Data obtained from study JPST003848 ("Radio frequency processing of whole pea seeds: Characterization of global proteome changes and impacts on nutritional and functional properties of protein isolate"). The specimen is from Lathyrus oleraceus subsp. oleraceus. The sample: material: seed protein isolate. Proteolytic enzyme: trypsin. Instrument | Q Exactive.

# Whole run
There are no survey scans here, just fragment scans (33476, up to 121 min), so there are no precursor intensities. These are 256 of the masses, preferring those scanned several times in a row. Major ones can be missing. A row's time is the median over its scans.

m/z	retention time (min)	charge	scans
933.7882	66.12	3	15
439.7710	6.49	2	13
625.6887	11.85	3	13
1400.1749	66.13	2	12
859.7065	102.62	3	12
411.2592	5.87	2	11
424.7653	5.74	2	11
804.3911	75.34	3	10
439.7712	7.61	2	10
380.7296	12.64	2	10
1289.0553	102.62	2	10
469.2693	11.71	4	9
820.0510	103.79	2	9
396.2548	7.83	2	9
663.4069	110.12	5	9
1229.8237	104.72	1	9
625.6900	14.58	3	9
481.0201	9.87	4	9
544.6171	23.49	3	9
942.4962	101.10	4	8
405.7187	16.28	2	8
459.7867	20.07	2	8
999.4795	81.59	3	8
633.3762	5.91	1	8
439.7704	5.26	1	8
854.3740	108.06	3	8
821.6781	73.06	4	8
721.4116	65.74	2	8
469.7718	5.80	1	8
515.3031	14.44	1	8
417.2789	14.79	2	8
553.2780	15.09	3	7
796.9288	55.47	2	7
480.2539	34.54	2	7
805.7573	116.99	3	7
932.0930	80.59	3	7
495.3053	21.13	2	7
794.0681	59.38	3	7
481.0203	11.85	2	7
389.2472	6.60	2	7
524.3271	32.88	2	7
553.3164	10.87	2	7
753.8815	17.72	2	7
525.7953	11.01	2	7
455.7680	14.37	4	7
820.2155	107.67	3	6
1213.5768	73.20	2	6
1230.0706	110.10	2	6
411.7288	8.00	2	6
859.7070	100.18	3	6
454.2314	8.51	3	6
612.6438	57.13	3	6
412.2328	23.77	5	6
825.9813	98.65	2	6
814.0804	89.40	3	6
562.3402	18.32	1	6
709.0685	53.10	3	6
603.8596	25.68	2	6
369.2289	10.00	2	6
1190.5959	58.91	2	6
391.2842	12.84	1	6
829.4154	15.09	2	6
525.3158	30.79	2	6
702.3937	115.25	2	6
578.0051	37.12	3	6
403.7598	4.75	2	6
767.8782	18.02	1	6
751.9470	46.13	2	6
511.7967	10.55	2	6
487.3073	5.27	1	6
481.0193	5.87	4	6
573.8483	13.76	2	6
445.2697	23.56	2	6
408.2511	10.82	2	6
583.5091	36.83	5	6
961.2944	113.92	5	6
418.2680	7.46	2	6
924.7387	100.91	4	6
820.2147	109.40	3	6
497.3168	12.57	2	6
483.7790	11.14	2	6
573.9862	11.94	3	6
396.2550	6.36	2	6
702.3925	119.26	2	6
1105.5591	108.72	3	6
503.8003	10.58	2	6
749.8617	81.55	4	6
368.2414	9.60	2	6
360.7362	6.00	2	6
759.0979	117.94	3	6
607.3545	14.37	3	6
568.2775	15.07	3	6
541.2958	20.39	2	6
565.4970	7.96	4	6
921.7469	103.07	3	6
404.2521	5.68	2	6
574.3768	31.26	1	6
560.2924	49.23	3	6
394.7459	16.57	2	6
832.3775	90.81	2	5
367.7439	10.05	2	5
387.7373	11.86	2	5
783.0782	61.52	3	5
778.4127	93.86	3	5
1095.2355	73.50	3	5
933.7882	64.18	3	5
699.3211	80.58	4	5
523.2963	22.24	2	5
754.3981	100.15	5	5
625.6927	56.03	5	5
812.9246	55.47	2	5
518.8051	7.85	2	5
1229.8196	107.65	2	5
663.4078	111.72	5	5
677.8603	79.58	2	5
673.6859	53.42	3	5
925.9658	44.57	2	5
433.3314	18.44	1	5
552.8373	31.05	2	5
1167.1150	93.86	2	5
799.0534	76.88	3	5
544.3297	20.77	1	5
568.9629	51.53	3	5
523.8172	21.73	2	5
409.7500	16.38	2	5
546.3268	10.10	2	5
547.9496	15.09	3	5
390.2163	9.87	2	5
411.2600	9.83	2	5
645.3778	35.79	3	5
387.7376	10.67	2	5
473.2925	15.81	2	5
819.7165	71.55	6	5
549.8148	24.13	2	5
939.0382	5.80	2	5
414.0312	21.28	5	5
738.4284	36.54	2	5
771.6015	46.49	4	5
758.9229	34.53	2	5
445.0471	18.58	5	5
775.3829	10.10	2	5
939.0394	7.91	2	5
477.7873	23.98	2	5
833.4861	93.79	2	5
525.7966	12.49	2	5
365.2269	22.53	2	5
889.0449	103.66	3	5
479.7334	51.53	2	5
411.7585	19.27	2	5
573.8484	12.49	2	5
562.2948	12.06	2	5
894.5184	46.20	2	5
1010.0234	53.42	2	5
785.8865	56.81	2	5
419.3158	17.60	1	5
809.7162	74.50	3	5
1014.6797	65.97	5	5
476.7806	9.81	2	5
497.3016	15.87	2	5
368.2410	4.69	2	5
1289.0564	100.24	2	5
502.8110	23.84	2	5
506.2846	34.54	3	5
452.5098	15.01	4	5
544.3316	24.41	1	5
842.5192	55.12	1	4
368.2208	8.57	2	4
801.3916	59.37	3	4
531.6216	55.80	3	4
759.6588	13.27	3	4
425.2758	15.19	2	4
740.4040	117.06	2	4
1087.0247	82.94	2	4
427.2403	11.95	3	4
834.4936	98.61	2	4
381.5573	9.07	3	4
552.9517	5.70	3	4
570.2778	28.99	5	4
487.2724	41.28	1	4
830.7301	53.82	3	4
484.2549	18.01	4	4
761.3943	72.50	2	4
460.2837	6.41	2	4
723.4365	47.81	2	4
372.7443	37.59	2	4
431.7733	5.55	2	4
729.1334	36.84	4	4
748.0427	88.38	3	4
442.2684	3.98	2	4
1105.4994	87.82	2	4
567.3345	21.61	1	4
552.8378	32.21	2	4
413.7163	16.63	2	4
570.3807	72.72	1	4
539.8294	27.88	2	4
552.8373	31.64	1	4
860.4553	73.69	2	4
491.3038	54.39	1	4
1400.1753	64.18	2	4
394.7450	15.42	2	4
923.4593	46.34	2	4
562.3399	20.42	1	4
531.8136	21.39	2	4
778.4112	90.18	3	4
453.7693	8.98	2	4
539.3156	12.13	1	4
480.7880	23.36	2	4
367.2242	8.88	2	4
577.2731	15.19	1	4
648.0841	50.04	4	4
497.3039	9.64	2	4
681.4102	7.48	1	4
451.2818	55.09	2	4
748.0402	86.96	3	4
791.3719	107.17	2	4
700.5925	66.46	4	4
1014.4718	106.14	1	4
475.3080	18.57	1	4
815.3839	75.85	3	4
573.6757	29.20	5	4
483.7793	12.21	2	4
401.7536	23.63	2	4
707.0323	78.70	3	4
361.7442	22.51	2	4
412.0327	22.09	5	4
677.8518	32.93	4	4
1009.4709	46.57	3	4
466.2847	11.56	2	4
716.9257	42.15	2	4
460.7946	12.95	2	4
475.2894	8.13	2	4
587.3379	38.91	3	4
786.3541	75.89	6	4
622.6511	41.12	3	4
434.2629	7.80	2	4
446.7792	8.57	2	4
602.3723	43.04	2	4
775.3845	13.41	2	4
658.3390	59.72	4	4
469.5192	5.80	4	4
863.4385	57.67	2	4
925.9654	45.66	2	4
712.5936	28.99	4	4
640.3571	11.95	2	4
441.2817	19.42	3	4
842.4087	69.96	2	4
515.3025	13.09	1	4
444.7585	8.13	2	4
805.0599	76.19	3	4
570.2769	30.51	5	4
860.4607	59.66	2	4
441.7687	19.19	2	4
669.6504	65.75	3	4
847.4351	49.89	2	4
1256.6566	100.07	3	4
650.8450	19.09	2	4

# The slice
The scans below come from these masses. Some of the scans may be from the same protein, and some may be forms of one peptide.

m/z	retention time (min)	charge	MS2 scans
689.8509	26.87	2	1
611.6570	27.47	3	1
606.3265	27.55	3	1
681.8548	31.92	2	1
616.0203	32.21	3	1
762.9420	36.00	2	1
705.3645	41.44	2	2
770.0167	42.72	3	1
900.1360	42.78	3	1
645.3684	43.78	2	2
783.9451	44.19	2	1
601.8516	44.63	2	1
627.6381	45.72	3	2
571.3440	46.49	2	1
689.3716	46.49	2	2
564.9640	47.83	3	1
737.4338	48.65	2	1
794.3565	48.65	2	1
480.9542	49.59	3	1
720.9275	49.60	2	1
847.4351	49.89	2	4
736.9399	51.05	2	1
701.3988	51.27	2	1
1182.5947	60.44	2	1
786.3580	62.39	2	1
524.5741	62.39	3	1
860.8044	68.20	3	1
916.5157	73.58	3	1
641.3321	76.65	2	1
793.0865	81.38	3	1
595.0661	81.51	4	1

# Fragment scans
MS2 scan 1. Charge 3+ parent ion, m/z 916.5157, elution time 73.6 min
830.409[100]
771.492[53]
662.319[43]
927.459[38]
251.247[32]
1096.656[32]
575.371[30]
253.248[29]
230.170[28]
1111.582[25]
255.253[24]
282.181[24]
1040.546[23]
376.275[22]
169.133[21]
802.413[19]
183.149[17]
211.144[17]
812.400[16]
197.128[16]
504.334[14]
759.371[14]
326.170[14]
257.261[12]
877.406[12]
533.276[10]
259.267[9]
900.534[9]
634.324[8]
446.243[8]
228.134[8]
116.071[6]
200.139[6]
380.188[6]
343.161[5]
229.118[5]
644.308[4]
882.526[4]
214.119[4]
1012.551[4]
Assigned peaks:
| m/z | ion |
|---|---|
| 376.275 | y1 |
| 504.334 | y2 |
| 575.371 | y3 |
| 771.492 | y5 |
| 900.534 | y6 |
| 1096.656 | y8 |
| 446.243 | b2 |
| 533.276 | b3 |
| 662.319 | b4 |
| 759.371 | b5 |
| 830.409 | b6 |
| 927.459 | b7 |
| 1040.546 | b8 |
| 1111.582 | b9 |
| 882.526 | y6-18 |
| 644.308 | b4-18 |
| 812.400 | b6-18 |
| 634.324 | a4 |
| 802.413 | a6 |
| 1012.551 | a8 |
| 169.133 | internal VP-28 |
| 183.149 | internal PL-28 |
| 197.128 | internal VP |
| 200.139 | internal NI-28 |
| 211.144 | internal PL |
| 214.119 | internal VN |
| 228.134 | internal NI |
| 229.118 | internal ID |
| 282.181 | internal APL |
| 326.170 | internal PVE |
| 343.161 | internal NID |
| 230.170 | cleaved tag |
Sequence: [TMT6plex]-SESEPAPLAVNIDVPVEPVAQK[TMT6plex] [99%]
From: Glycerol-3-phosphate O-acyltransferase 2 (KIW84_040215, A0A9D5APF7)

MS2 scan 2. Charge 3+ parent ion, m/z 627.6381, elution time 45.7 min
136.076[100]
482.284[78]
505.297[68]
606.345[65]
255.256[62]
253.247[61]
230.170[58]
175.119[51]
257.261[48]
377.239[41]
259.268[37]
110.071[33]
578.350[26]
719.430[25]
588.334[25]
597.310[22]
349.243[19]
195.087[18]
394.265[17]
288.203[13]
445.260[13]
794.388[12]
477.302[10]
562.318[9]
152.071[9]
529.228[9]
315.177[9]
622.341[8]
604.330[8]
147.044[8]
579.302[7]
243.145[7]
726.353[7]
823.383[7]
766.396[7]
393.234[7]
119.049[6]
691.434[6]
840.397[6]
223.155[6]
Assigned peaks:
| m/z | ion |
|---|---|
| 175.119 | y1 |
| 823.383 | y6 |
| 445.260 | b2 |
| 794.388 | b5 |
| 766.396 | a5 |
| 136.076 | imm. Y |
| 230.170 | cleaved tag |
Sequence: [TMT6plex]-TNYGEYTYENLER [90%]
From: NAD-dependent epimerase/dehydratase domain-containing protein (KIW84_063948, A0A9D4WA96)

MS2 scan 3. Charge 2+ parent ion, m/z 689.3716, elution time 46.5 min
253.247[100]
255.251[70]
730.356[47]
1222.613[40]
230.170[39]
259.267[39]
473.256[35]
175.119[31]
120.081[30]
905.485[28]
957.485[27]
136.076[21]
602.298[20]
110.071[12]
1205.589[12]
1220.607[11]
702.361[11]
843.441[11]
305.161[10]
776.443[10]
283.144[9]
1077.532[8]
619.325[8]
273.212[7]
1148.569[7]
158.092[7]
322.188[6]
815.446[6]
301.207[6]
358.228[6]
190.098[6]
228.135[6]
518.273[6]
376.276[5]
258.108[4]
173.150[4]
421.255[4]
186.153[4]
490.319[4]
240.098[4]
Assigned peaks:
| m/z | ion |
|---|---|
| 175.119 | y1 |
| 322.188 | y2 |
| 421.255 | y3 |
| 776.443 | y6 |
| 905.485 | y7 |
| 1077.532 | y9 |
| 301.207 | b1 |
| 358.228 | b2 |
| 473.256 | b3 |
| 602.298 | b4 |
| 730.356 | b5 |
| 843.441 | b6 |
| 957.485 | b7 |
| 158.092 | y1-17 |
| 305.161 | y2-17 |
| 518.273 | y4-17 |
| 273.212 | a1 |
| 702.361 | a5 |
| 815.446 | a6 |
| 228.135 | internal LN |
| 240.098 | internal EQ-18 |
| 258.108 | internal EQ |
| 120.081 | imm. F |
| 230.170 | cleaved tag |
Sequence: [TMT6plex]-AGDEQLNVFR [99%]
From: glycine--tRNA ligase (KIW84_036266, A0A9D4Y4F8)

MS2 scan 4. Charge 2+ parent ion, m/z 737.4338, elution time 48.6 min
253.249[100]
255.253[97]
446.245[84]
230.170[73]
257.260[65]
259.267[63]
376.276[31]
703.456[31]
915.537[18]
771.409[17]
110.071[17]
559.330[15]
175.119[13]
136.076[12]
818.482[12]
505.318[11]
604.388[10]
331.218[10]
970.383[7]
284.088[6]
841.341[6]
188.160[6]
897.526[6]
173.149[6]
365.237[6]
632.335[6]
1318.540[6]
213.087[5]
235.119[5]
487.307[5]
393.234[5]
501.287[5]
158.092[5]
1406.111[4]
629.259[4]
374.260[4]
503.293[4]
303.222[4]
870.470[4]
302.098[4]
Assigned peaks:
| m/z | ion |
|---|---|
| 376.276 | y1 |
| 505.318 | y2 |
| 604.388 | y3 |
| 703.456 | y4 |
| 818.482 | y5 |
| 915.537 | y6 |
| 331.218 | b1 |
| 446.245 | b2 |
| 559.330 | b3 |
| 771.409 | b5 |
| 870.470 | b6 |
| 487.307 | y2-18 |
| 897.526 | y6-18 |
| 303.222 | a1 |
| 230.170 | cleaved tag |
Sequence: [TMT6plex]-TDLPN[Deamidated]VVEK[TMT6plex] [99%]
From: Alcohol dehydrogenase 1 (P12886)

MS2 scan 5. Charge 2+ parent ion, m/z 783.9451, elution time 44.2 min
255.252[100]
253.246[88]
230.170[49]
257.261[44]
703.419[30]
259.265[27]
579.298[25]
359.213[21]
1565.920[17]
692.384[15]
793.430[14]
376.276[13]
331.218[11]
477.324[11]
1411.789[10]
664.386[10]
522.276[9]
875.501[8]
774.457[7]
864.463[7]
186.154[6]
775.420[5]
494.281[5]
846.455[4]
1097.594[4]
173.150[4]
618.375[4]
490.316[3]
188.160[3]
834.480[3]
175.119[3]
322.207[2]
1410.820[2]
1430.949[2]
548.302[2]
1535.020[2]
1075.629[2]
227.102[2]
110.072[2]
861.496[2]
Assigned peaks:
| m/z | ion |
|---|---|
| 376.276 | y1 |
| 477.324 | y2 |
| 703.419 | y4 |
| 774.457 | y5 |
| 875.501 | y6 |
| 359.213 | b1 |
| 522.276 | b2 |
| 579.298 | b3 |
| 692.384 | b4 |
| 793.430 | b5 |
| 864.463 | b6 |
| 846.455 | b6-18 |
| 331.218 | a1 |
| 494.281 | a2 |
| 664.386 | a4 |
| 230.170 | cleaved tag |
Sequence: [TMT6plex]-EYGITAPETK[TMT6plex] [99%]
From: glycine--tRNA ligase (KIW84_036266, A0A9D4Y4F8)

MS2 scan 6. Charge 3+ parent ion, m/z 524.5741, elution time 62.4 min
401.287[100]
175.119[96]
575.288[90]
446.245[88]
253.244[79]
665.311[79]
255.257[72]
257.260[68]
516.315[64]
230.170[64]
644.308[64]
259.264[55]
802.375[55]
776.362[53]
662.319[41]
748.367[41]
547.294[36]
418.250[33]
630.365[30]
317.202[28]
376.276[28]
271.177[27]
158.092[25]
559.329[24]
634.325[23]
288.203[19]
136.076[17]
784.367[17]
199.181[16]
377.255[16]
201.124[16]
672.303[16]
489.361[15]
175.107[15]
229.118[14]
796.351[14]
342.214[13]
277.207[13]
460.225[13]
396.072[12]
Assigned peaks:
| m/z | ion |
|---|---|
| 175.119 | y1 |
| 288.203 | y2 |
| 401.287 | y3 |
| 516.315 | y4 |
| 665.311 | y5 |
| 796.351 | y6 |
| 317.202 | b1 |
| 446.245 | b2 |
| 575.288 | b3 |
| 662.319 | b4 |
| 776.362 | b5 |
| 158.092 | y1-17 |
| 271.177 | y2-17 |
| 644.308 | b4-18 |
| 418.250 | a2 |
| 547.294 | a3 |
| 634.325 | a4 |
| 748.367 | a5 |
| 201.124 | internal DL-28 |
| 229.118 | internal DL |
| 396.072 | internal MC[+45.9877]D |
| 230.170 | cleaved tag |
Sequence: [+229.1629]-SEESNMC[+45.9877]DLLR [90%]
From: Alcohol dehydrogenase 1 (P12886)

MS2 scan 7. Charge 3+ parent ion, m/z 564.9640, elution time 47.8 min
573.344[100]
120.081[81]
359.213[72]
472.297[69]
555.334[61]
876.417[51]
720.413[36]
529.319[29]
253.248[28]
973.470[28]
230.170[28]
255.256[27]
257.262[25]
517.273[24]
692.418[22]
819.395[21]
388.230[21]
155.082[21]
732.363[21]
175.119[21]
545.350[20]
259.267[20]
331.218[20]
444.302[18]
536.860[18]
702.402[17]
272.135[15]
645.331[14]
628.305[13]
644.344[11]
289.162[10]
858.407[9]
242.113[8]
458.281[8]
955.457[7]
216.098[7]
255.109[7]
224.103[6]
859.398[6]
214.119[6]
Assigned peaks:
| m/z | ion |
|---|---|
| 175.119 | y1 |
| 289.162 | y2 |
| 388.230 | y3 |
| 517.273 | y4 |
| 645.331 | y5 |
| 732.363 | y6 |
| 819.395 | y7 |
| 876.417 | y8 |
| 973.470 | y9 |
| 359.213 | b1 |
| 472.297 | b2 |
| 573.344 | b3 |
| 720.413 | b4 |
| 272.135 | y2-17 |
| 628.305 | y5-17 |
| 858.407 | y8-18 |
| 859.398 | y8-17 |
| 955.457 | y9-18 |
| 555.334 | b3-18 |
| 702.402 | b4-18 |
| 331.218 | a1 |
| 444.302 | a2 |
| 545.350 | a3 |
| 692.418 | a4 |
| 155.082 | internal PG |
| 214.119 | internal VN |
| 216.098 | internal SQ |
| 224.103 | internal PGS-18 |
| 242.113 | internal PGS |
| 120.081 | imm. F |
| 230.170 | cleaved tag |
Sequence: [TMT6plex]-ELTFPGSSQEVNR [99%]
From: Convicilin (CVCA, P13915)

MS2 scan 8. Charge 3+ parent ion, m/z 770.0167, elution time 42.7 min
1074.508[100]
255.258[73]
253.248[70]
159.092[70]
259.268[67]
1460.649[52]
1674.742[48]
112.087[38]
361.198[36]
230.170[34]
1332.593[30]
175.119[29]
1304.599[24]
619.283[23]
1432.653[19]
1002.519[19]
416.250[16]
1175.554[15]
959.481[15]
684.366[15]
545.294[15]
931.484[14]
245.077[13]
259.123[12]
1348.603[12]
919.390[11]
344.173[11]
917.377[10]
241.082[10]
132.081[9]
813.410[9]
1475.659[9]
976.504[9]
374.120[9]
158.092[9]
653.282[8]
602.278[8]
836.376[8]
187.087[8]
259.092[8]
Assigned peaks:
| m/z | ion |
|---|---|
| 175.119 | y1 |
| 361.198 | y2 |
| 619.283 | y4 |
| 416.250 | b1 |
| 545.294 | b2 |
| 959.481 | b5 |
| 1074.508 | b6 |
| 602.278 | b7^2 |
| 1332.593 | b8 |
| 1460.649 | b9 |
| 158.092 | y1-17 |
| 344.173 | y2-17 |
| 684.366 | b3-17 |
| 813.410 | b4-17 |
| 836.376 | b11-17^2 |
| 931.484 | a5 |
| 1304.599 | a8 |
| 1432.653 | a9 |
| 241.082 | internal EE-18 |
| 245.077 | internal ED |
| 259.092 | internal EE |
| 374.120 | internal EED |
| 112.087 | imm. R-17 |
| 159.092 | imm. W |
| 230.170 | cleaved tag |
Sequence: [TMT6plex]-WEREEDEEQVEEEWR isolated at M+1 [99%]
From: Convicilin (CVCA, P13915)

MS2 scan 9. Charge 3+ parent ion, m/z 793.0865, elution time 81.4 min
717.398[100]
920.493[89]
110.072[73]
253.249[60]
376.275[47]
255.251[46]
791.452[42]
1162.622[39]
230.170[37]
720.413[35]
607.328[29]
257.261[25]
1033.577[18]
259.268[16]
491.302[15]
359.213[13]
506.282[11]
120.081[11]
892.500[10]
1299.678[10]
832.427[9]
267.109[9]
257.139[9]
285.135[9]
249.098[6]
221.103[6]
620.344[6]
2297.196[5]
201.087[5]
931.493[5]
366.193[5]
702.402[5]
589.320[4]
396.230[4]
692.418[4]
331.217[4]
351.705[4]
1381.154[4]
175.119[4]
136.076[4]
Assigned peaks:
| m/z | ion |
|---|---|
| 376.275 | y1 |
| 491.302 | y2 |
| 620.344 | y3 |
| 717.398 | y4 |
| 832.427 | y5 |
| 931.493 | y6 |
| 359.213 | b1 |
| 506.282 | b2 |
| 607.328 | b3 |
| 720.413 | b4 |
| 791.452 | b5 |
| 920.493 | b6 |
| 1033.577 | b7 |
| 1162.622 | b8 |
| 1299.678 | b9 |
| 589.320 | b3-18 |
| 702.402 | b4-18 |
| 331.217 | a1 |
| 692.418 | a4 |
| 892.500 | a6 |
| 201.087 | internal AE |
| 249.098 | internal EH-18 |
| 257.139 | internal HF-28 |
| 267.109 | internal EH |
| 285.135 | internal HF |
| 110.072 | imm. H |
| 120.081 | imm. F |
| 230.170 | cleaved tag |
Sequence: [TMT6plex]-EFTLAEIEHFVDPEDK[TMT6plex] [99%]
From: glycine--tRNA ligase (KIW84_036266, A0A9D4Y4F8)

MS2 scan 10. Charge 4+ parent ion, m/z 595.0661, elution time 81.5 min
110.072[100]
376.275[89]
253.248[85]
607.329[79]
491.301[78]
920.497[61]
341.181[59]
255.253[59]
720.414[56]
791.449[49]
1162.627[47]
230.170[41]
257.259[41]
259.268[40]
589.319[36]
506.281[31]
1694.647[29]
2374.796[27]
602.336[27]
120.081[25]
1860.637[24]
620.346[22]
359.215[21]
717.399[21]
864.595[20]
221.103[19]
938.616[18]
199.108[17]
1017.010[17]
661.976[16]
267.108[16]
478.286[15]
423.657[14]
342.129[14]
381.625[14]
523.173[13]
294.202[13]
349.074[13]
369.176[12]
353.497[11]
The same neutral mass as scan 9, in a different charge state and at about the same time. Recurring here: that scan's b4, b5, b6, b8, y1, y2, y3 and y4.
Assigned peaks:
| m/z | ion |
|---|---|
| 376.275 | y1 |
| 491.301 | y2 |
| 620.346 | y3 |
| 717.399 | y4 |
| 359.215 | b1 |
| 506.281 | b2 |
| 607.329 | b3 |
| 720.414 | b4 |
| 791.449 | b5 |
| 920.497 | b6 |
| 1162.627 | b8 |
| 602.336 | y3-18 |
| 589.319 | b3-18 |
| 478.286 | a2 |
| 267.108 | internal EH |
| 342.129 | internal DPE |
| 110.072 | imm. H |
| 120.081 | imm. F |
| 230.170 | cleaved tag |
Sequence: [TMT6plex]-EFTLAEIEHFVDPEDK[TMT6plex] [99%]
From: glycine--tRNA ligase (KIW84_036266, A0A9D4Y4F8)

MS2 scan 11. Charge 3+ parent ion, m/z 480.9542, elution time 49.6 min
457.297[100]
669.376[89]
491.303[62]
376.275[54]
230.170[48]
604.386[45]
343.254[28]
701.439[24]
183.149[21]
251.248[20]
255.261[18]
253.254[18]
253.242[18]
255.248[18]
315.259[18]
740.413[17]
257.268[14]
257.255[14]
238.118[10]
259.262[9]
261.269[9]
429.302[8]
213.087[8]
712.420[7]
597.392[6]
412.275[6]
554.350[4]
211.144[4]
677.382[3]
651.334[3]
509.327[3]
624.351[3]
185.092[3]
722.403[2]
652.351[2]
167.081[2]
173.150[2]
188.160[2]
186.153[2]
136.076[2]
Assigned peaks:
| m/z | ion |
|---|---|
| 376.275 | y1 |
| 491.303 | y2 |
| 604.386 | y3 |
| 701.439 | y4 |
| 343.254 | b1 |
| 457.297 | b2 |
| 554.350 | b3 |
| 669.376 | b4 |
| 740.413 | b5 |
| 652.351 | b4-17 |
| 722.403 | b5-18 |
| 315.259 | a1 |
| 429.302 | a2 |
| 712.420 | a5 |
| 183.149 | internal PL-28 |
| 185.092 | internal PD-28 |
| 211.144 | internal PL |
| 213.087 | internal PD |
| 230.170 | cleaved tag |
Sequence: [TMT6plex]-INPDAPLDK[TMT6plex] [99%]
From: Alcohol dehydrogenase 1 (P12886)

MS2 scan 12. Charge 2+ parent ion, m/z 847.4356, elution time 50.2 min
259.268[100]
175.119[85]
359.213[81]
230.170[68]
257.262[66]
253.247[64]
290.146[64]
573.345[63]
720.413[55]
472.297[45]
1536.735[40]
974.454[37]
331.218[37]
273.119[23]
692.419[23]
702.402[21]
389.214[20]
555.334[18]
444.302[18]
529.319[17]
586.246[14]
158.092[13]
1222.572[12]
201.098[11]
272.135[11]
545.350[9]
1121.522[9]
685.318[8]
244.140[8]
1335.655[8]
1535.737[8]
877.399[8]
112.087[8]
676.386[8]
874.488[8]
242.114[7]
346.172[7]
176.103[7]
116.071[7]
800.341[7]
Against scan 7, the neutral mass is about 0.99 Da heavier. The peaks in common include that scan's b1, b2, b3, b4 and y1. Shifted by that mass: scan 7's y2 to 290.146, y3 to 389.214, y8 to 877.399, y9 to 974.454.
Assigned peaks:
| m/z | ion |
|---|---|
| 175.119 | y1 |
| 290.146 | y2 |
| 389.214 | y3 |
| 877.399 | y8 |
| 974.454 | y9 |
| 1121.522 | y10 |
| 1222.572 | y11 |
| 1335.655 | y12 |
| 359.213 | b1 |
| 472.297 | b2 |
| 573.345 | b3 |
| 720.413 | b4 |
| 874.488 | b6 |
| 158.092 | y1-17 |
| 272.135 | y2-18 |
| 273.119 | y2-17 |
| 555.334 | b3-18 |
| 702.402 | b4-18 |
| 331.218 | a1 |
| 444.302 | a2 |
| 545.350 | a3 |
| 692.419 | a4 |
| 242.114 | internal PGS |
| 586.246 | internal PGSSQE |
| 112.087 | imm. R-17 |
| 230.170 | cleaved tag |
Sequence: [TMT6plex]-ELTFPGSSQEVN[Deamidated]R [99%]
From: Convicilin (CVCA, P13915)

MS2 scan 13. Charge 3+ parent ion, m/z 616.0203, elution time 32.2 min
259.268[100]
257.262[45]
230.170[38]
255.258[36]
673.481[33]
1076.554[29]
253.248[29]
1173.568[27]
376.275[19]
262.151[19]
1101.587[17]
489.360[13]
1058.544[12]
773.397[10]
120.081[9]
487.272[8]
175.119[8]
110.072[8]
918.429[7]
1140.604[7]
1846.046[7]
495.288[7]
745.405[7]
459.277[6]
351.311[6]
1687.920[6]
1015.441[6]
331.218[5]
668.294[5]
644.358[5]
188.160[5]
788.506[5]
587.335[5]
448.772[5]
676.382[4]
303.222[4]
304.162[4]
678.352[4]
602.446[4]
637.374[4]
Assigned peaks:
| m/z | ion |
|---|---|
| 376.275 | y1 |
| 489.360 | y2 |
| 602.446 | y3 |
| 673.481 | y4 |
| 788.506 | y5 |
| 331.218 | b1 |
| 459.277 | b2 |
| 587.335 | b3 |
| 644.358 | b4 |
| 773.397 | b5 |
| 1058.544 | b7 |
| 1173.568 | b8 |
| 303.222 | a1 |
| 745.405 | a5 |
| 1846.046 | prec |
| 230.170 | cleaved tag |
Sequence: [TMT6plex]-TQQGEERDAIIK[TMT6plex] [99%]
From: Convicilin (CVCA, P13915)

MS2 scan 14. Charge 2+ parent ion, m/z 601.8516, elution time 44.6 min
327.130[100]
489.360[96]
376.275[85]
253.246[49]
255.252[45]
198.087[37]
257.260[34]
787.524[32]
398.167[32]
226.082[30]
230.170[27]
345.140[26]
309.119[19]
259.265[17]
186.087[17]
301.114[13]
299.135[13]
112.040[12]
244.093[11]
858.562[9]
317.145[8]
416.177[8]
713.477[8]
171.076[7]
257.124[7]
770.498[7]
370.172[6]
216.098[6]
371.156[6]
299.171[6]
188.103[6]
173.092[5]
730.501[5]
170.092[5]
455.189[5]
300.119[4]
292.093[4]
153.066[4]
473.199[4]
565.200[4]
Assigned peaks:
| m/z | ion |
|---|---|
| 376.275 | y1 |
| 489.360 | y2 |
| 730.501 | y4 |
| 787.524 | y5 |
| 858.562 | y6 |
| 244.093 | b2 |
| 345.140 | b3 |
| 416.177 | b4 |
| 473.199 | b5 |
| 713.477 | y4-17 |
| 770.498 | y5-17 |
| 226.082 | b2-18 |
| 327.130 | b3-18 |
| 398.167 | b4-18 |
| 455.189 | b5-18 |
| 216.098 | a2 |
| 317.145 | a3 |
| 173.092 | internal TA |
| 186.087 | internal GQ |
| 257.124 | internal AGQ |
| 299.171 | internal GQI |
| 230.170 | cleaved tag |
Sequence: [Acetyl]-SNTAGQIIK[TMT6plex] [99%]
From: a variant or close relative of Alcohol dehydrogenase 1 (P12886)

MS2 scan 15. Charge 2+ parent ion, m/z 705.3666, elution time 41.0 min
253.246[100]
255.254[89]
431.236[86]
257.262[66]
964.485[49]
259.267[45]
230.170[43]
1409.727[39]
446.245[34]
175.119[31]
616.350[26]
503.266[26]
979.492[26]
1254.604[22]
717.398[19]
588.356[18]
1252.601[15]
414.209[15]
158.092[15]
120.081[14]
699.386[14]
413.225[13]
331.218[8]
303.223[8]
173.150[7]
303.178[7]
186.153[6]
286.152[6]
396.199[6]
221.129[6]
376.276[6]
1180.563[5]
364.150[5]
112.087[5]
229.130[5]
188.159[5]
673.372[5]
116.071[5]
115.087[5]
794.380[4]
Assigned peaks:
| m/z | ion |
|---|---|
| 175.119 | y1 |
| 303.178 | y3 |
| 431.236 | y4 |
| 794.380 | y7 |
| 964.485 | y9 |
| 331.218 | b1 |
| 446.245 | b2 |
| 503.266 | b3 |
| 616.350 | b4 |
| 717.398 | b5 |
| 979.492 | b7 |
| 158.092 | y1-17 |
| 229.130 | y2-17 |
| 286.152 | y3-17 |
| 413.225 | y4-18 |
| 414.209 | y4-17 |
| 699.386 | b5-18 |
| 303.223 | a1 |
| 588.356 | a4 |
| 1409.727 | prec |
| 364.150 | internal TFD |
| 112.087 | imm. R-17 |
| 120.081 | imm. F |
| 230.170 | cleaved tag |
Sequence: [TMT6plex]-TDGITFDQGAR [99%]
From: fructokinase (KIW84_057973, A0A9D4X4P7)

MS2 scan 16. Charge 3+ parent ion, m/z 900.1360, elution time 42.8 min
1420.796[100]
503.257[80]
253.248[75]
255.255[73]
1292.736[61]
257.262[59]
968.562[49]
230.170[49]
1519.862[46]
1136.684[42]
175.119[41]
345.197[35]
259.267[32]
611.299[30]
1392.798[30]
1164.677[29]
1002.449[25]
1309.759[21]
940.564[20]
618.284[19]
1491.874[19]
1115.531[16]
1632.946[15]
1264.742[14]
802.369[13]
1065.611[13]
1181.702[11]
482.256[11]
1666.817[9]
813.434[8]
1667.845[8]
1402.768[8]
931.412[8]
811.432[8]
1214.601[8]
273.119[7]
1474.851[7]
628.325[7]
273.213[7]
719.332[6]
Assigned peaks: -
Sequence: unidentified

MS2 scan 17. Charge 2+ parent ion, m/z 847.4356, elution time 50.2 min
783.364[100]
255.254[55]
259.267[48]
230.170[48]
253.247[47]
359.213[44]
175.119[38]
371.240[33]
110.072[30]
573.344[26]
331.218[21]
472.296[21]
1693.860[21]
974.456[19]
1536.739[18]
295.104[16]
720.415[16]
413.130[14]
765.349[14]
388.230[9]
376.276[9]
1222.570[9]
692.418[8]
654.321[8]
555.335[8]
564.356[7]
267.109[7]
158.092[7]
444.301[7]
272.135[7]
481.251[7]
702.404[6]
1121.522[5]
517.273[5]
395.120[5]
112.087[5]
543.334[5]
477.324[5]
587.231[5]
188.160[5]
The same precursor as scan 12 and at about the same time. A modification may sit on another residue here, which would move the fragments between the two sites. The peaks in common include scan 12's b1, b2, b3, b4, y1, y9, y10 and y11.
Assigned peaks:
| m/z | ion |
|---|---|
| 175.119 | y1 |
| 388.230 | y3 |
| 517.273 | y4 |
| 974.456 | y9 |
| 1121.522 | y10 |
| 1222.570 | y11 |
| 359.213 | b1 |
| 472.296 | b2 |
| 573.344 | b3 |
| 720.415 | b4 |
| 158.092 | y1-17 |
| 272.135 | y2-17 |
| 555.335 | b3-18 |
| 702.404 | b4-18 |
| 331.218 | a1 |
| 444.301 | a2 |
| 692.418 | a4 |
| 1693.860 | prec |
| 587.231 | internal PGSSQ[Deamidated]E |
| 112.087 | imm. R-17 |
| 230.170 | cleaved tag |
Sequence: [TMT6plex]-ELTFPGSSQ[Deamidated]EVNR [95%]
From: Convicilin (CVCA, P13915)

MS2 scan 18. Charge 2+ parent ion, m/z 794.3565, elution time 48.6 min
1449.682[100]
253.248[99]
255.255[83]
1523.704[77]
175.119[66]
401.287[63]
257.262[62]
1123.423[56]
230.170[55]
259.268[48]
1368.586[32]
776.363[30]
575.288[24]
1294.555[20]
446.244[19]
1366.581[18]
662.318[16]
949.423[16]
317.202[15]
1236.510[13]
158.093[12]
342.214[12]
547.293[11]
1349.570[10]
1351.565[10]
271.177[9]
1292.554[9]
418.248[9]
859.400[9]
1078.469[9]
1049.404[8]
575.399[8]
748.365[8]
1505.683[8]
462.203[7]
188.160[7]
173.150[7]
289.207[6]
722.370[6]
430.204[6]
Against scan 6, this peptide measures about 16.00 Da heavier. Shared peaks include scan 6's b1, b2, b3, b4, b5, y1 and y3.
Assigned peaks:
| m/z | ion |
|---|---|
| 175.119 | y1 |
| 401.287 | y3 |
| 317.202 | b1 |
| 446.244 | b2 |
| 575.288 | b3 |
| 662.318 | b4 |
| 776.363 | b5 |
| 158.093 | y1-17 |
| 271.177 | y2-17 |
| 949.423 | y8-64 |
| 1078.469 | y9-64 |
| 859.400 | b6-64 |
| 1123.423 | b8-64 |
| 1236.510 | b9-64 |
| 289.207 | a1 |
| 418.248 | a2 |
| 547.293 | a3 |
| 748.365 | a5 |
| 230.170 | cleaved tag |
Sequence: [+229.1629]-SEESNM[+15.9949]C[+45.9877]DLLR [90%]
From: Alcohol dehydrogenase 1 (P12886)

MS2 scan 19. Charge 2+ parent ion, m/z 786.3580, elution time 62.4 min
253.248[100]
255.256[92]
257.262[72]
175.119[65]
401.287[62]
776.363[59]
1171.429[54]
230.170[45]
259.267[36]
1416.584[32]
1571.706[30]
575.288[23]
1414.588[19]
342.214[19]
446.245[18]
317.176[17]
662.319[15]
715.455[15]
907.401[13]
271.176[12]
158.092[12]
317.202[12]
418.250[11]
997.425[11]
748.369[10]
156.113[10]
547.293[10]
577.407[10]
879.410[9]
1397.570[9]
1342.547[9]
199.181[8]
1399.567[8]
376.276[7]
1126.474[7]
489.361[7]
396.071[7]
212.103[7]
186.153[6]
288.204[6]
Same neutral mass as scan 6, in a different charge state and at about the same time. Shared peaks include scan 6's b1, b2, b3, b4, b5, y1, y2 and y3.
Assigned peaks:
| m/z | ion |
|---|---|
| 175.119 | y1 |
| 288.204 | y2 |
| 401.287 | y3 |
| 997.425 | y8 |
| 1126.474 | y9 |
| 317.202 | b1 |
| 446.245 | b2 |
| 575.288 | b3 |
| 662.319 | b4 |
| 776.363 | b5 |
| 907.401 | b6 |
| 1171.429 | b8 |
| 158.092 | y1-17 |
| 271.176 | y2-17 |
| 418.250 | a2 |
| 547.293 | a3 |
| 748.369 | a5 |
| 879.410 | a6 |
| 1571.706 | prec |
| 396.071 | internal MC[+45.9877]D |
| 230.170 | cleaved tag |
Sequence: [+229.1629]-SEESNMC[+45.9877]DLLR [90%]
From: Alcohol dehydrogenase 1 (P12886)

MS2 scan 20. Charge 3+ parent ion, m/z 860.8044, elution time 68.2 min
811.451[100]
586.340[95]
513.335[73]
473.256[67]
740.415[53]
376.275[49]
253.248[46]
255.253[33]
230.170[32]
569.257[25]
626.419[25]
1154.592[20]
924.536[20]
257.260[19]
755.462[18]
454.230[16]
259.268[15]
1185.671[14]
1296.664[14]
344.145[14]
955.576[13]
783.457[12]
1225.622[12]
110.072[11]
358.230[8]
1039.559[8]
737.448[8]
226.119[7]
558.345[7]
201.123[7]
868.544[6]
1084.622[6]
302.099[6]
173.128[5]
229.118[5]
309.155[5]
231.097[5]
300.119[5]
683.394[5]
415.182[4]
Assigned peaks:
| m/z | ion |
|---|---|
| 376.275 | y1 |
| 513.335 | y2 |
| 626.419 | y3 |
| 755.462 | y4 |
| 868.544 | y5 |
| 955.576 | y6 |
| 1084.622 | y7 |
| 1185.671 | y8 |
| 358.230 | b1 |
| 473.256 | b2 |
| 586.340 | b3 |
| 683.394 | b4 |
| 740.415 | b5 |
| 811.451 | b6 |
| 924.536 | b7 |
| 1039.559 | b8 |
| 1154.592 | b9 |
| 1225.622 | b10 |
| 1296.664 | b11 |
| 737.448 | y4-18 |
| 558.345 | a3 |
| 783.457 | a6 |
| 173.128 | internal VT-28 |
| 201.123 | internal VT |
| 226.119 | internal PGA |
| 229.118 | internal DL |
| 231.097 | internal TE |
| 302.099 | internal DDA |
| 344.145 | internal LDD |
| 415.182 | internal ALDD |
| 454.230 | internal PGALD |
| 569.257 | internal PGALDD |
| 110.072 | imm. H |
| 230.170 | cleaved tag |
Sequence: [TMT6plex]-QDLPGALDDAAVTESLELHK[TMT6plex] [99%]
From: Arf GTPase arf1 (KIW84_040384, A0A9D4X564)

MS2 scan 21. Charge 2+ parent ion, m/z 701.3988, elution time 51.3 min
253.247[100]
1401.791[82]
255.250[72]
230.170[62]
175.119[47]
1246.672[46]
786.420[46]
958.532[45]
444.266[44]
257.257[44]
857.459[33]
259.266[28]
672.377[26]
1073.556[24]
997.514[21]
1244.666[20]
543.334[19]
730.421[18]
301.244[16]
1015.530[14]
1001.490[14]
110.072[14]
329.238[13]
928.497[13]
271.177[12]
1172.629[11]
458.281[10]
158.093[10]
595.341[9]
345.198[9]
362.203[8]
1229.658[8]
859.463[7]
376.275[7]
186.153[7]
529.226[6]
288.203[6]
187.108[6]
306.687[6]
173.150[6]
Assigned peaks:
| m/z | ion |
|---|---|
| 175.119 | y1 |
| 288.203 | y2 |
| 730.421 | y7 |
| 859.463 | y8 |
| 958.532 | y9 |
| 1073.556 | y10 |
| 329.238 | b1 |
| 444.266 | b2 |
| 543.334 | b3 |
| 672.377 | b4 |
| 786.420 | b5 |
| 857.459 | b6 |
| 928.497 | b7 |
| 1015.530 | b8 |
| 158.093 | y1-17 |
| 271.177 | y2-17 |
| 997.514 | b8-18 |
| 301.244 | a1 |
| 1401.791 | prec |
| 187.108 | internal SV |
| 230.170 | cleaved tag |
Sequence: [TMT6plex]-VDVENAASVIR [99%]
From: glycine--tRNA ligase (KIW84_036266, A0A9D4Y4F8)

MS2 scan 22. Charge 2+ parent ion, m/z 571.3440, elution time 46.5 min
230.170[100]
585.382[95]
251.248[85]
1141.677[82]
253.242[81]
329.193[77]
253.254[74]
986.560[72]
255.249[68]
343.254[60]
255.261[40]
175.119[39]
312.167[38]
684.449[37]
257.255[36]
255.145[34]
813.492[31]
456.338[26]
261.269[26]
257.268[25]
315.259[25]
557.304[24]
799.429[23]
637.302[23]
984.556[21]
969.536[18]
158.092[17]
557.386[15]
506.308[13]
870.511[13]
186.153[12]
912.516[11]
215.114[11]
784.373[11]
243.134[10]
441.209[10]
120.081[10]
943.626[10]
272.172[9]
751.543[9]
Assigned peaks:
| m/z | ion |
|---|---|
| 175.119 | y1 |
| 272.172 | y2 |
| 329.193 | y3 |
| 557.304 | y5 |
| 799.429 | y7 |
| 343.254 | b1 |
| 456.338 | b2 |
| 585.382 | b3 |
| 684.449 | b4 |
| 813.492 | b5 |
| 870.511 | b6 |
| 158.092 | y1-17 |
| 255.145 | y2-17 |
| 312.167 | y3-17 |
| 441.209 | y4-17 |
| 315.259 | a1 |
| 557.386 | a3 |
| 1141.677 | prec |
| 243.134 | internal IE |
| 230.170 | cleaved tag |
Sequence: [TMT6plex]-LIEVEGPR [99%]
From: 60S ribosomal protein L9 (KIW84_021939, A0A9D4Y9Y6)

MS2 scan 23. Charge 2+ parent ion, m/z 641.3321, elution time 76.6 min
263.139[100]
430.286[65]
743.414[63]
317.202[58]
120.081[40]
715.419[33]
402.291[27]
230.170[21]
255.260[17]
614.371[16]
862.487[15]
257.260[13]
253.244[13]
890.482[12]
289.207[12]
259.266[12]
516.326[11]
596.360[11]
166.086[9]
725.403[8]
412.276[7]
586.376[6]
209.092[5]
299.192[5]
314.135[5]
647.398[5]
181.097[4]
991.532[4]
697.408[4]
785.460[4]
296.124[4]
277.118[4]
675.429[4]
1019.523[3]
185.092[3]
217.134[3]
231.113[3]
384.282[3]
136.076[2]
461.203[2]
Assigned peaks:
| m/z | ion |
|---|---|
| 166.086 | y1 |
| 263.139 | y2 |
| 317.202 | b1 |
| 430.286 | b2 |
| 614.371 | b4 |
| 743.414 | b5 |
| 890.482 | b6 |
| 1019.523 | b7 |
| 412.276 | b2-18 |
| 596.360 | b4-18 |
| 725.403 | b5-18 |
| 289.207 | a1 |
| 402.291 | a2 |
| 586.376 | a4 |
| 715.419 | a5 |
| 862.487 | a6 |
| 991.532 | a7 |
| 185.092 | internal PS |
| 277.118 | internal EF |
| 296.124 | internal PSE-18 |
| 314.135 | internal PSE |
| 461.203 | internal PSEF |
| 120.081 | imm. F |
| 230.170 | cleaved tag |
Sequence: [TMT6plex]-SLPSEFEPF [99%]
From: Convicilin (CVCA, P13915)

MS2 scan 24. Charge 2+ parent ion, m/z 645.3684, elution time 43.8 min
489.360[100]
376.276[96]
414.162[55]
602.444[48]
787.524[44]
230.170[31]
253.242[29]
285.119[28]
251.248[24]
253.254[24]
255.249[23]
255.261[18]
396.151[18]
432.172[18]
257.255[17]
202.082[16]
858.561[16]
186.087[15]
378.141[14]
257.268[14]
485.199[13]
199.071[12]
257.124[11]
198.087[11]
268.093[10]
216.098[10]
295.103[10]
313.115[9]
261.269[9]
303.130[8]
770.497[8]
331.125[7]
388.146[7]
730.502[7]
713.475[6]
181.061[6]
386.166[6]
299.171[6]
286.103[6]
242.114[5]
Relative to scan 14, this peptide measures about 87.03 Da heavier. The peaks in common include that scan's y1, y2, y4, y5 and y6. Shifted by that mass: that scan's b2 to 331.125 (b3 here), b3 to 432.172 (b4 here).
Assigned peaks:
| m/z | ion |
|---|---|
| 376.276 | y1 |
| 489.360 | y2 |
| 602.444 | y3 |
| 730.502 | y4 |
| 787.524 | y5 |
| 858.561 | y6 |
| 331.125 | b3 |
| 432.172 | b4 |
| 713.475 | y4-17 |
| 770.497 | y5-17 |
| 199.071 | b2-18 |
| 313.115 | b3-18 |
| 414.162 | b4-18 |
| 485.199 | b5-18 |
| 303.130 | a3 |
| 186.087 | internal GQ |
| 198.087 | internal NT-18 |
| 202.082 | internal SN |
| 216.098 | internal NT |
| 257.124 | internal AGQ |
| 299.171 | internal GQI |
| 230.170 | cleaved tag |
Sequence: [Acetyl]-SSNTAGQIIK[TMT6plex] [99%]
From: a variant or close relative of Alcohol dehydrogenase 1 (P12886)

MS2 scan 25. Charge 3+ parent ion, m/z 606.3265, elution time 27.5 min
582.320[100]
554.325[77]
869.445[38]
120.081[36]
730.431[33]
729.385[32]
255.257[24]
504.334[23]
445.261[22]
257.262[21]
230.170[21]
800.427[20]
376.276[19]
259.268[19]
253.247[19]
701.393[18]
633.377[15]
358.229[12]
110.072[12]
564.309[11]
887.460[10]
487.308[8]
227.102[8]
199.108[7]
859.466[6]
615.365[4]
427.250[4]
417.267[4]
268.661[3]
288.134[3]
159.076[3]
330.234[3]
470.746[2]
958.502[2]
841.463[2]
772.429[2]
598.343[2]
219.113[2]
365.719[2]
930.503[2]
Assigned peaks:
| m/z | ion |
|---|---|
| 376.276 | y1 |
| 504.334 | y2 |
| 633.377 | y3 |
| 730.431 | y4 |
| 365.719 | y4^2 |
| 859.466 | y5 |
| 930.503 | y6 |
| 358.229 | b1 |
| 445.261 | b2 |
| 582.320 | b3 |
| 729.385 | b4 |
| 800.427 | b5 |
| 887.460 | b6 |
| 958.502 | b7 |
| 487.308 | y2-17 |
| 615.365 | y3-18 |
| 841.463 | y5-18 |
| 427.250 | b2-18 |
| 564.309 | b3-18 |
| 869.445 | b6-18 |
| 470.746 | b7-18^2 |
| 330.234 | a1 |
| 417.267 | a2 |
| 554.325 | a3 |
| 701.393 | a4 |
| 772.429 | a5 |
| 159.076 | internal AS |
| 199.108 | internal EP-28 |
| 219.113 | internal FA |
| 227.102 | internal EP |
| 110.072 | imm. H |
| 120.081 | imm. F |
| 230.170 | cleaved tag |
Sequence: [TMT6plex]-QSHFASAEPEQK[TMT6plex] [99%]
From: Convicilin (CVCA, P13915)

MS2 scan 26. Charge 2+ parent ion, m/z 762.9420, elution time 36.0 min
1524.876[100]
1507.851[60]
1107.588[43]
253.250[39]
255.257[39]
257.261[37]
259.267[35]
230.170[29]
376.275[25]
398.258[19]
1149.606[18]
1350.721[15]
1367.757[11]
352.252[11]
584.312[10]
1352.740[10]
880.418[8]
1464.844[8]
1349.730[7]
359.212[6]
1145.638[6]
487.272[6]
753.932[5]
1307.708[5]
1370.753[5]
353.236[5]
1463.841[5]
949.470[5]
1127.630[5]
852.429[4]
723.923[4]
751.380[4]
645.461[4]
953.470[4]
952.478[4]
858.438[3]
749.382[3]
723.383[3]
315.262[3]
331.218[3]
Assigned peaks:
| m/z | ion |
|---|---|
| 376.275 | y1 |
| 645.461 | y3 |
| 359.212 | b1 |
| 487.272 | b2 |
| 751.380 | b4 |
| 880.418 | b5 |
| 1149.606 | b7 |
| 331.218 | a1 |
| 723.383 | a4 |
| 852.429 | a5 |
| 753.932 | prec-18^2 |
| 1524.876 | prec |
| 230.170 | cleaved tag |
Sequence: [TMT6plex]-EQIEELRK[TMT6plex] with a sodium ion in place of a proton (+21.982 Da) (unlocalised) [40%]
From: Convicilin (CVCA, P13915), if the peptide is right

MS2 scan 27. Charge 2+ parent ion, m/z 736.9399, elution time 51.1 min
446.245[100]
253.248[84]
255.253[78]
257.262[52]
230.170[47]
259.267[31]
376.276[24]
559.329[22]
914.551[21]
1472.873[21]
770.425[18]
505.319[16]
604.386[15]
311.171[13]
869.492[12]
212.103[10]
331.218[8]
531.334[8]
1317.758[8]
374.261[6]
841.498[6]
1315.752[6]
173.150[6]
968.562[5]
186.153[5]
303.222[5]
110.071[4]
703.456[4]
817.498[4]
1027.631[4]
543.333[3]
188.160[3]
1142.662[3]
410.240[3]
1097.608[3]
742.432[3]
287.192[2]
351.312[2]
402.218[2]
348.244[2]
Relative to scan 4, this peptide measures about 0.99 Da lighter. Shared peaks include that scan's b1, b2, b3, y1, y2, y3 and y4. Shifted by that mass: scan 4's b5 to 770.425, b6 to 869.492, y5 to 817.498, y6 to 914.551.
Assigned peaks:
| m/z | ion |
|---|---|
| 376.276 | y1 |
| 505.319 | y2 |
| 604.386 | y3 |
| 703.456 | y4 |
| 817.498 | y5 |
| 914.551 | y6 |
| 1027.631 | y7 |
| 1142.662 | y8 |
| 331.218 | b1 |
| 446.245 | b2 |
| 559.329 | b3 |
| 770.425 | b5 |
| 869.492 | b6 |
| 968.562 | b7 |
| 1097.608 | b8 |
| 303.222 | a1 |
| 531.334 | a3 |
| 742.432 | a5 |
| 841.498 | a6 |
| 1472.873 | prec |
| 212.103 | internal PN |
| 311.171 | internal PNV |
| 410.240 | internal PNVV |
| 230.170 | cleaved tag |
Sequence: [TMT6plex]-TDLPNVVEK[TMT6plex] [99%]
From: Alcohol dehydrogenase 1 (P12886)

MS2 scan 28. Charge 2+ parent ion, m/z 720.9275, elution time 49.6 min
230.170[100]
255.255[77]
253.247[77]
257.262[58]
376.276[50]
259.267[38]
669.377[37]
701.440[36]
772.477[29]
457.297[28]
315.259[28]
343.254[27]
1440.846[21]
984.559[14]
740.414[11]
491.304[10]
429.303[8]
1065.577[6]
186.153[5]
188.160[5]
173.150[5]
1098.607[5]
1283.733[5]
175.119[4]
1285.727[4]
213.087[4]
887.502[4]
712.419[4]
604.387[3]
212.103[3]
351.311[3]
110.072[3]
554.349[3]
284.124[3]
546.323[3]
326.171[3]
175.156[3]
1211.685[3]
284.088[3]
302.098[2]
Same neutral mass as scan 11, in a different charge state and at about the same time. Shared peaks include that scan's b2, b3, b4, b5, y1, y2, y3 and y4.
Assigned peaks:
| m/z | ion |
|---|---|
| 376.276 | y1 |
| 491.304 | y2 |
| 604.387 | y3 |
| 701.440 | y4 |
| 772.477 | y5 |
| 887.502 | y6 |
| 984.559 | y7 |
| 1098.607 | y8 |
| 343.254 | b1 |
| 457.297 | b2 |
| 554.349 | b3 |
| 669.377 | b4 |
| 740.414 | b5 |
| 1065.577 | b8 |
| 315.259 | a1 |
| 429.303 | a2 |
| 712.419 | prec-17^2 |
| 1440.846 | prec |
| 212.103 | internal NP |
| 213.087 | internal PD |
| 284.124 | internal PDA |
| 326.171 | internal PLD |
| 230.170 | cleaved tag |
Sequence: [TMT6plex]-INPDAPLDK[TMT6plex] [99%]
From: Alcohol dehydrogenase 1 (P12886)

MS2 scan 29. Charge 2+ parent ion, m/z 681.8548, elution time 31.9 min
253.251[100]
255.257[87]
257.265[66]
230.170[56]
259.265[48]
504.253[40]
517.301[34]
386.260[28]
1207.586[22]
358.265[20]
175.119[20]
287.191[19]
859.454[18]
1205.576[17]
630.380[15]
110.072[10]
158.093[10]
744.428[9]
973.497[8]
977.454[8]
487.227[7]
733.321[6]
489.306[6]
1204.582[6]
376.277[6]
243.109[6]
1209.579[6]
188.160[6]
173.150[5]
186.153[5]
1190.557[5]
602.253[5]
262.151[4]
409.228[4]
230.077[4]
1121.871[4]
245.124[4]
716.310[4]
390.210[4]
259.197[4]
Assigned peaks:
| m/z | ion |
|---|---|
| 175.119 | y1 |
| 262.151 | y2 |
| 390.210 | y3 |
| 504.253 | y4 |
| 733.321 | y6 |
| 977.454 | y8 |
| 287.191 | b1 |
| 386.260 | b2 |
| 517.301 | b3 |
| 630.380 | b4 |
| 744.428 | b5 |
| 859.454 | b6 |
| 973.497 | b7 |
| 158.093 | y1-17 |
| 245.124 | y2-17 |
| 487.227 | y4-17 |
| 602.253 | y5-17 |
| 259.197 | a1 |
| 358.265 | a2 |
| 489.306 | a3 |
| 230.170 | cleaved tag |
Sequence: [TMT6plex]-GVMLNDNQSR [99%]
From: a variant or close relative of Alcohol dehydrogenase 1 (P12886)

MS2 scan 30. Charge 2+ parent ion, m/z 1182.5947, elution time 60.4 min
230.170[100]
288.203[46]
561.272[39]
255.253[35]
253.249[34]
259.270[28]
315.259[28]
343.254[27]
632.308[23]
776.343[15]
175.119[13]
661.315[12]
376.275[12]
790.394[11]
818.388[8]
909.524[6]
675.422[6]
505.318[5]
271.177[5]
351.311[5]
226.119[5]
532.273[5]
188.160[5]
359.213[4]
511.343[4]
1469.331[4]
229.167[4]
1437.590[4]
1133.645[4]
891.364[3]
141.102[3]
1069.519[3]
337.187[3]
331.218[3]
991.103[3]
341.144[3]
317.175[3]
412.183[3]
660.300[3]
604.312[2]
Assigned peaks:
| m/z | ion |
|---|---|
| 376.275 | y1 |
| 505.318 | y2 |
| 675.422 | y4 |
| 909.524 | y6 |
| 359.213 | b1 |
| 561.272 | b3 |
| 632.308 | b4 |
| 818.388 | b5 |
| 331.218 | a1 |
| 604.312 | a4 |
| 790.394 | a5 |
| 341.144 | internal PQD |
| 412.183 | internal PQDA |
| 230.170 | cleaved tag |
Sequence: [TMT6plex]-ESDAWPAEPQDAYGLEK[TMT6plex] [95%]
From: NAD-dependent epimerase/dehydratase domain-containing protein (KIW84_063948, A0A9D4WA96)
Probably mixed in: [TMT6plex]-IPAGTTSYLVNQDDEEDLR/2 at m/z 1183.09, with y1 175.119, y2 288.203, b3 511.343, y4 532.273, y5 661.315, y6 776.343, y7 891.364, b9 1133.645

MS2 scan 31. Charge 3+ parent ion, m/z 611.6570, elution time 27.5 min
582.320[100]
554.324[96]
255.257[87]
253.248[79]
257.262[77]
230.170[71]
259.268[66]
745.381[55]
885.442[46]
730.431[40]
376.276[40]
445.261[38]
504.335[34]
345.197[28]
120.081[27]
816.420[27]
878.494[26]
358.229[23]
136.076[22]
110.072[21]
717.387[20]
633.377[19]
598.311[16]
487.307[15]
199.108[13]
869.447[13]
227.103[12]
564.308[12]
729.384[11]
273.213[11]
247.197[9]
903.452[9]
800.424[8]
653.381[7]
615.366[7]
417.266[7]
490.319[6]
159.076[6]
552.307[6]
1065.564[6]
Assigned peaks: -
Sequence: unassigned

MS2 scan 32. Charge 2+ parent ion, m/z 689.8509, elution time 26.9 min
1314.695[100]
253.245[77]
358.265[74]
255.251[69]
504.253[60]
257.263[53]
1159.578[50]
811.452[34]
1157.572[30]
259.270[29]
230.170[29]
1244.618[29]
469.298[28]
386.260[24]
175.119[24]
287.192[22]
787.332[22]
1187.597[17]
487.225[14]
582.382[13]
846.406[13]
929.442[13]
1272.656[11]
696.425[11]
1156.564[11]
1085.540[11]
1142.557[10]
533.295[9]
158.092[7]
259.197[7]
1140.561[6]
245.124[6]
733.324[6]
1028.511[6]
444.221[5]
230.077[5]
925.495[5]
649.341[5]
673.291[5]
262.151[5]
Against scan 29, the neutral mass is about 15.99 Da heavier. The peaks in common include scan 29's b1, b2, y1, y2, y4 and y6. Shifted by that mass: that scan's b3 to 533.295.
Assigned peaks:
| m/z | ion |
|---|---|
| 175.119 | y1 |
| 262.151 | y2 |
| 504.253 | y4 |
| 733.324 | y6 |
| 846.406 | y7 |
| 287.192 | b1 |
| 386.260 | b2 |
| 533.295 | b3 |
| 158.092 | y1-17 |
| 245.124 | y2-17 |
| 487.225 | y4-17 |
| 929.442 | y8-64 |
| 1028.511 | y9-64 |
| 469.298 | b3-64 |
| 582.382 | b4-64 |
| 696.425 | b5-64 |
| 811.452 | b6-64 |
| 925.495 | b7-64 |
| 259.197 | a1 |
| 358.265 | a2 |
| 230.170 | cleaved tag |
Sequence: [TMT6plex]-GVM[Oxidation]LNDNQSR [99%]
From: a variant or close relative of Alcohol dehydrogenase 1 (P12886)

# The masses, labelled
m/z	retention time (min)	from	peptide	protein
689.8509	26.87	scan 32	[TMT6plex]-GVM[Oxidation]LNDNQSR	a variant or close relative of Alcohol dehydrogenase 1 (P12886)
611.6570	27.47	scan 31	not assigned	-
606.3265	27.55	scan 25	[TMT6plex]-QSHFASAEPEQK[TMT6plex]	CVCA
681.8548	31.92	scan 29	[TMT6plex]-GVMLNDNQSR	a variant or close relative of Alcohol dehydrogenase 1 (P12886)
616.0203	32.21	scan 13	[TMT6plex]-TQQGEERDAIIK[TMT6plex]	CVCA
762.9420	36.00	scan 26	[TMT6plex]-EQIEELRK[TMT6plex] plus a sodium ion in place of a proton (+21.982 Da), site not determined (only a guess)	CVCA, if the peptide is right
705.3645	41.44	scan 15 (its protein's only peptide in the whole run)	[TMT6plex]-TDGITFDQGAR	fructokinase (A0A9D4X4P7) (rests on one peptide)
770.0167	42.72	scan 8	[TMT6plex]-WEREEDEEQVEEEWR isolated at M+1	CVCA
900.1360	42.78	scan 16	not assigned	-
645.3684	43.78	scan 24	[Acetyl]-SSNTAGQIIK[TMT6plex]	a variant or close relative of Alcohol dehydrogenase 1 (P12886)
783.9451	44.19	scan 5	[TMT6plex]-EYGITAPETK[TMT6plex]	glycine--tRNA ligase (A0A9D4Y4F8)
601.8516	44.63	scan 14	[Acetyl]-SNTAGQIIK[TMT6plex]	a variant or close relative of Alcohol dehydrogenase 1 (P12886)
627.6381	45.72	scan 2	[TMT6plex]-TNYGEYTYENLER	NAD-dependent epimerase/dehydratase domain-containing protein (A0A9D4WA96)
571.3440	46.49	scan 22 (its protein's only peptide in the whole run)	[TMT6plex]-LIEVEGPR	60S ribosomal protein L9 (A0A9D4Y9Y6) (rests on one peptide)
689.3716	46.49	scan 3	[TMT6plex]-AGDEQLNVFR	glycine--tRNA ligase (A0A9D4Y4F8)
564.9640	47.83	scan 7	[TMT6plex]-ELTFPGSSQEVNR	CVCA
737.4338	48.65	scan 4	[TMT6plex]-TDLPN[Deamidated]VVEK[TMT6plex]	Alcohol dehydrogenase 1 (P12886)
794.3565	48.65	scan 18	[+229.1629]-SEESNM[+15.9949]C[+45.9877]DLLR	Alcohol dehydrogenase 1 (P12886)
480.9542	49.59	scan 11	[TMT6plex]-INPDAPLDK[TMT6plex]	Alcohol dehydrogenase 1 (P12886)
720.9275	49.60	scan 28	[TMT6plex]-INPDAPLDK[TMT6plex]	Alcohol dehydrogenase 1 (P12886)
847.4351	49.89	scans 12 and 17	[TMT6plex]-ELTFPGSSQEVN[Deamidated]R	CVCA
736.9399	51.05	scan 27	[TMT6plex]-TDLPNVVEK[TMT6plex]	Alcohol dehydrogenase 1 (P12886)
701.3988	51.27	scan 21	[TMT6plex]-VDVENAASVIR	glycine--tRNA ligase (A0A9D4Y4F8)
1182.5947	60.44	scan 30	[TMT6plex]-ESDAWPAEPQDAYGLEK[TMT6plex]	NAD-dependent epimerase/dehydratase domain-containing protein (A0A9D4WA96)
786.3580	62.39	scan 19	[+229.1629]-SEESNMC[+45.9877]DLLR	Alcohol dehydrogenase 1 (P12886)
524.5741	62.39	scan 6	[+229.1629]-SEESNMC[+45.9877]DLLR	Alcohol dehydrogenase 1 (P12886)
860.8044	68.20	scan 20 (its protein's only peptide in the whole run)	[TMT6plex]-QDLPGALDDAAVTESLELHK[TMT6plex]	Arf GTPase arf1 (A0A9D4X564) (rests on one peptide)
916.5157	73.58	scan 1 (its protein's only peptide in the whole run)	[TMT6plex]-SESEPAPLAVNIDVPVEPVAQK[TMT6plex]	Glycerol-3-phosphate O-acyltransferase 2 (A0A9D5APF7) (rests on one peptide)
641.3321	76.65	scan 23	[TMT6plex]-SLPSEFEPF	CVCA
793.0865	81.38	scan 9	[TMT6plex]-EFTLAEIEHFVDPEDK[TMT6plex]	glycine--tRNA ligase (A0A9D4Y4F8)
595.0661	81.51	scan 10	[TMT6plex]-EFTLAEIEHFVDPEDK[TMT6plex]	glycine--tRNA ligase (A0A9D4Y4F8)

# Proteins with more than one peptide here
- Scans 2 and 30: 2 peptides of NAD-dependent epimerase/dehydratase domain-containing protein (KIW84_063948, A0A9D4WA96). These scans cover residues 178-190 and 333-349 of its 551 residues.
- Scans 3, 5, 9, 10 and 21: 4 peptides of glycine--tRNA ligase (KIW84_036266, A0A9D4Y4F8). These scans cover residues 247-256, 332-347, 589-598 and 683-693 of its 719 residues.
- Scans 4, 6, 11, 14, 18, 19, 24, 27, 28, 29 and 32: 6 peptides of Alcohol dehydrogenase 1 (P12886) or of its close relatives.
- Scans 7, 8, 12, 13, 17, 23 and 25: 5 peptides of Convicilin (CVCA, P13915). These scans cover residues 94-108, 331-342, 362-370, 522-534 and 541-552 of its 571 residues. Scan 26 may belong here too.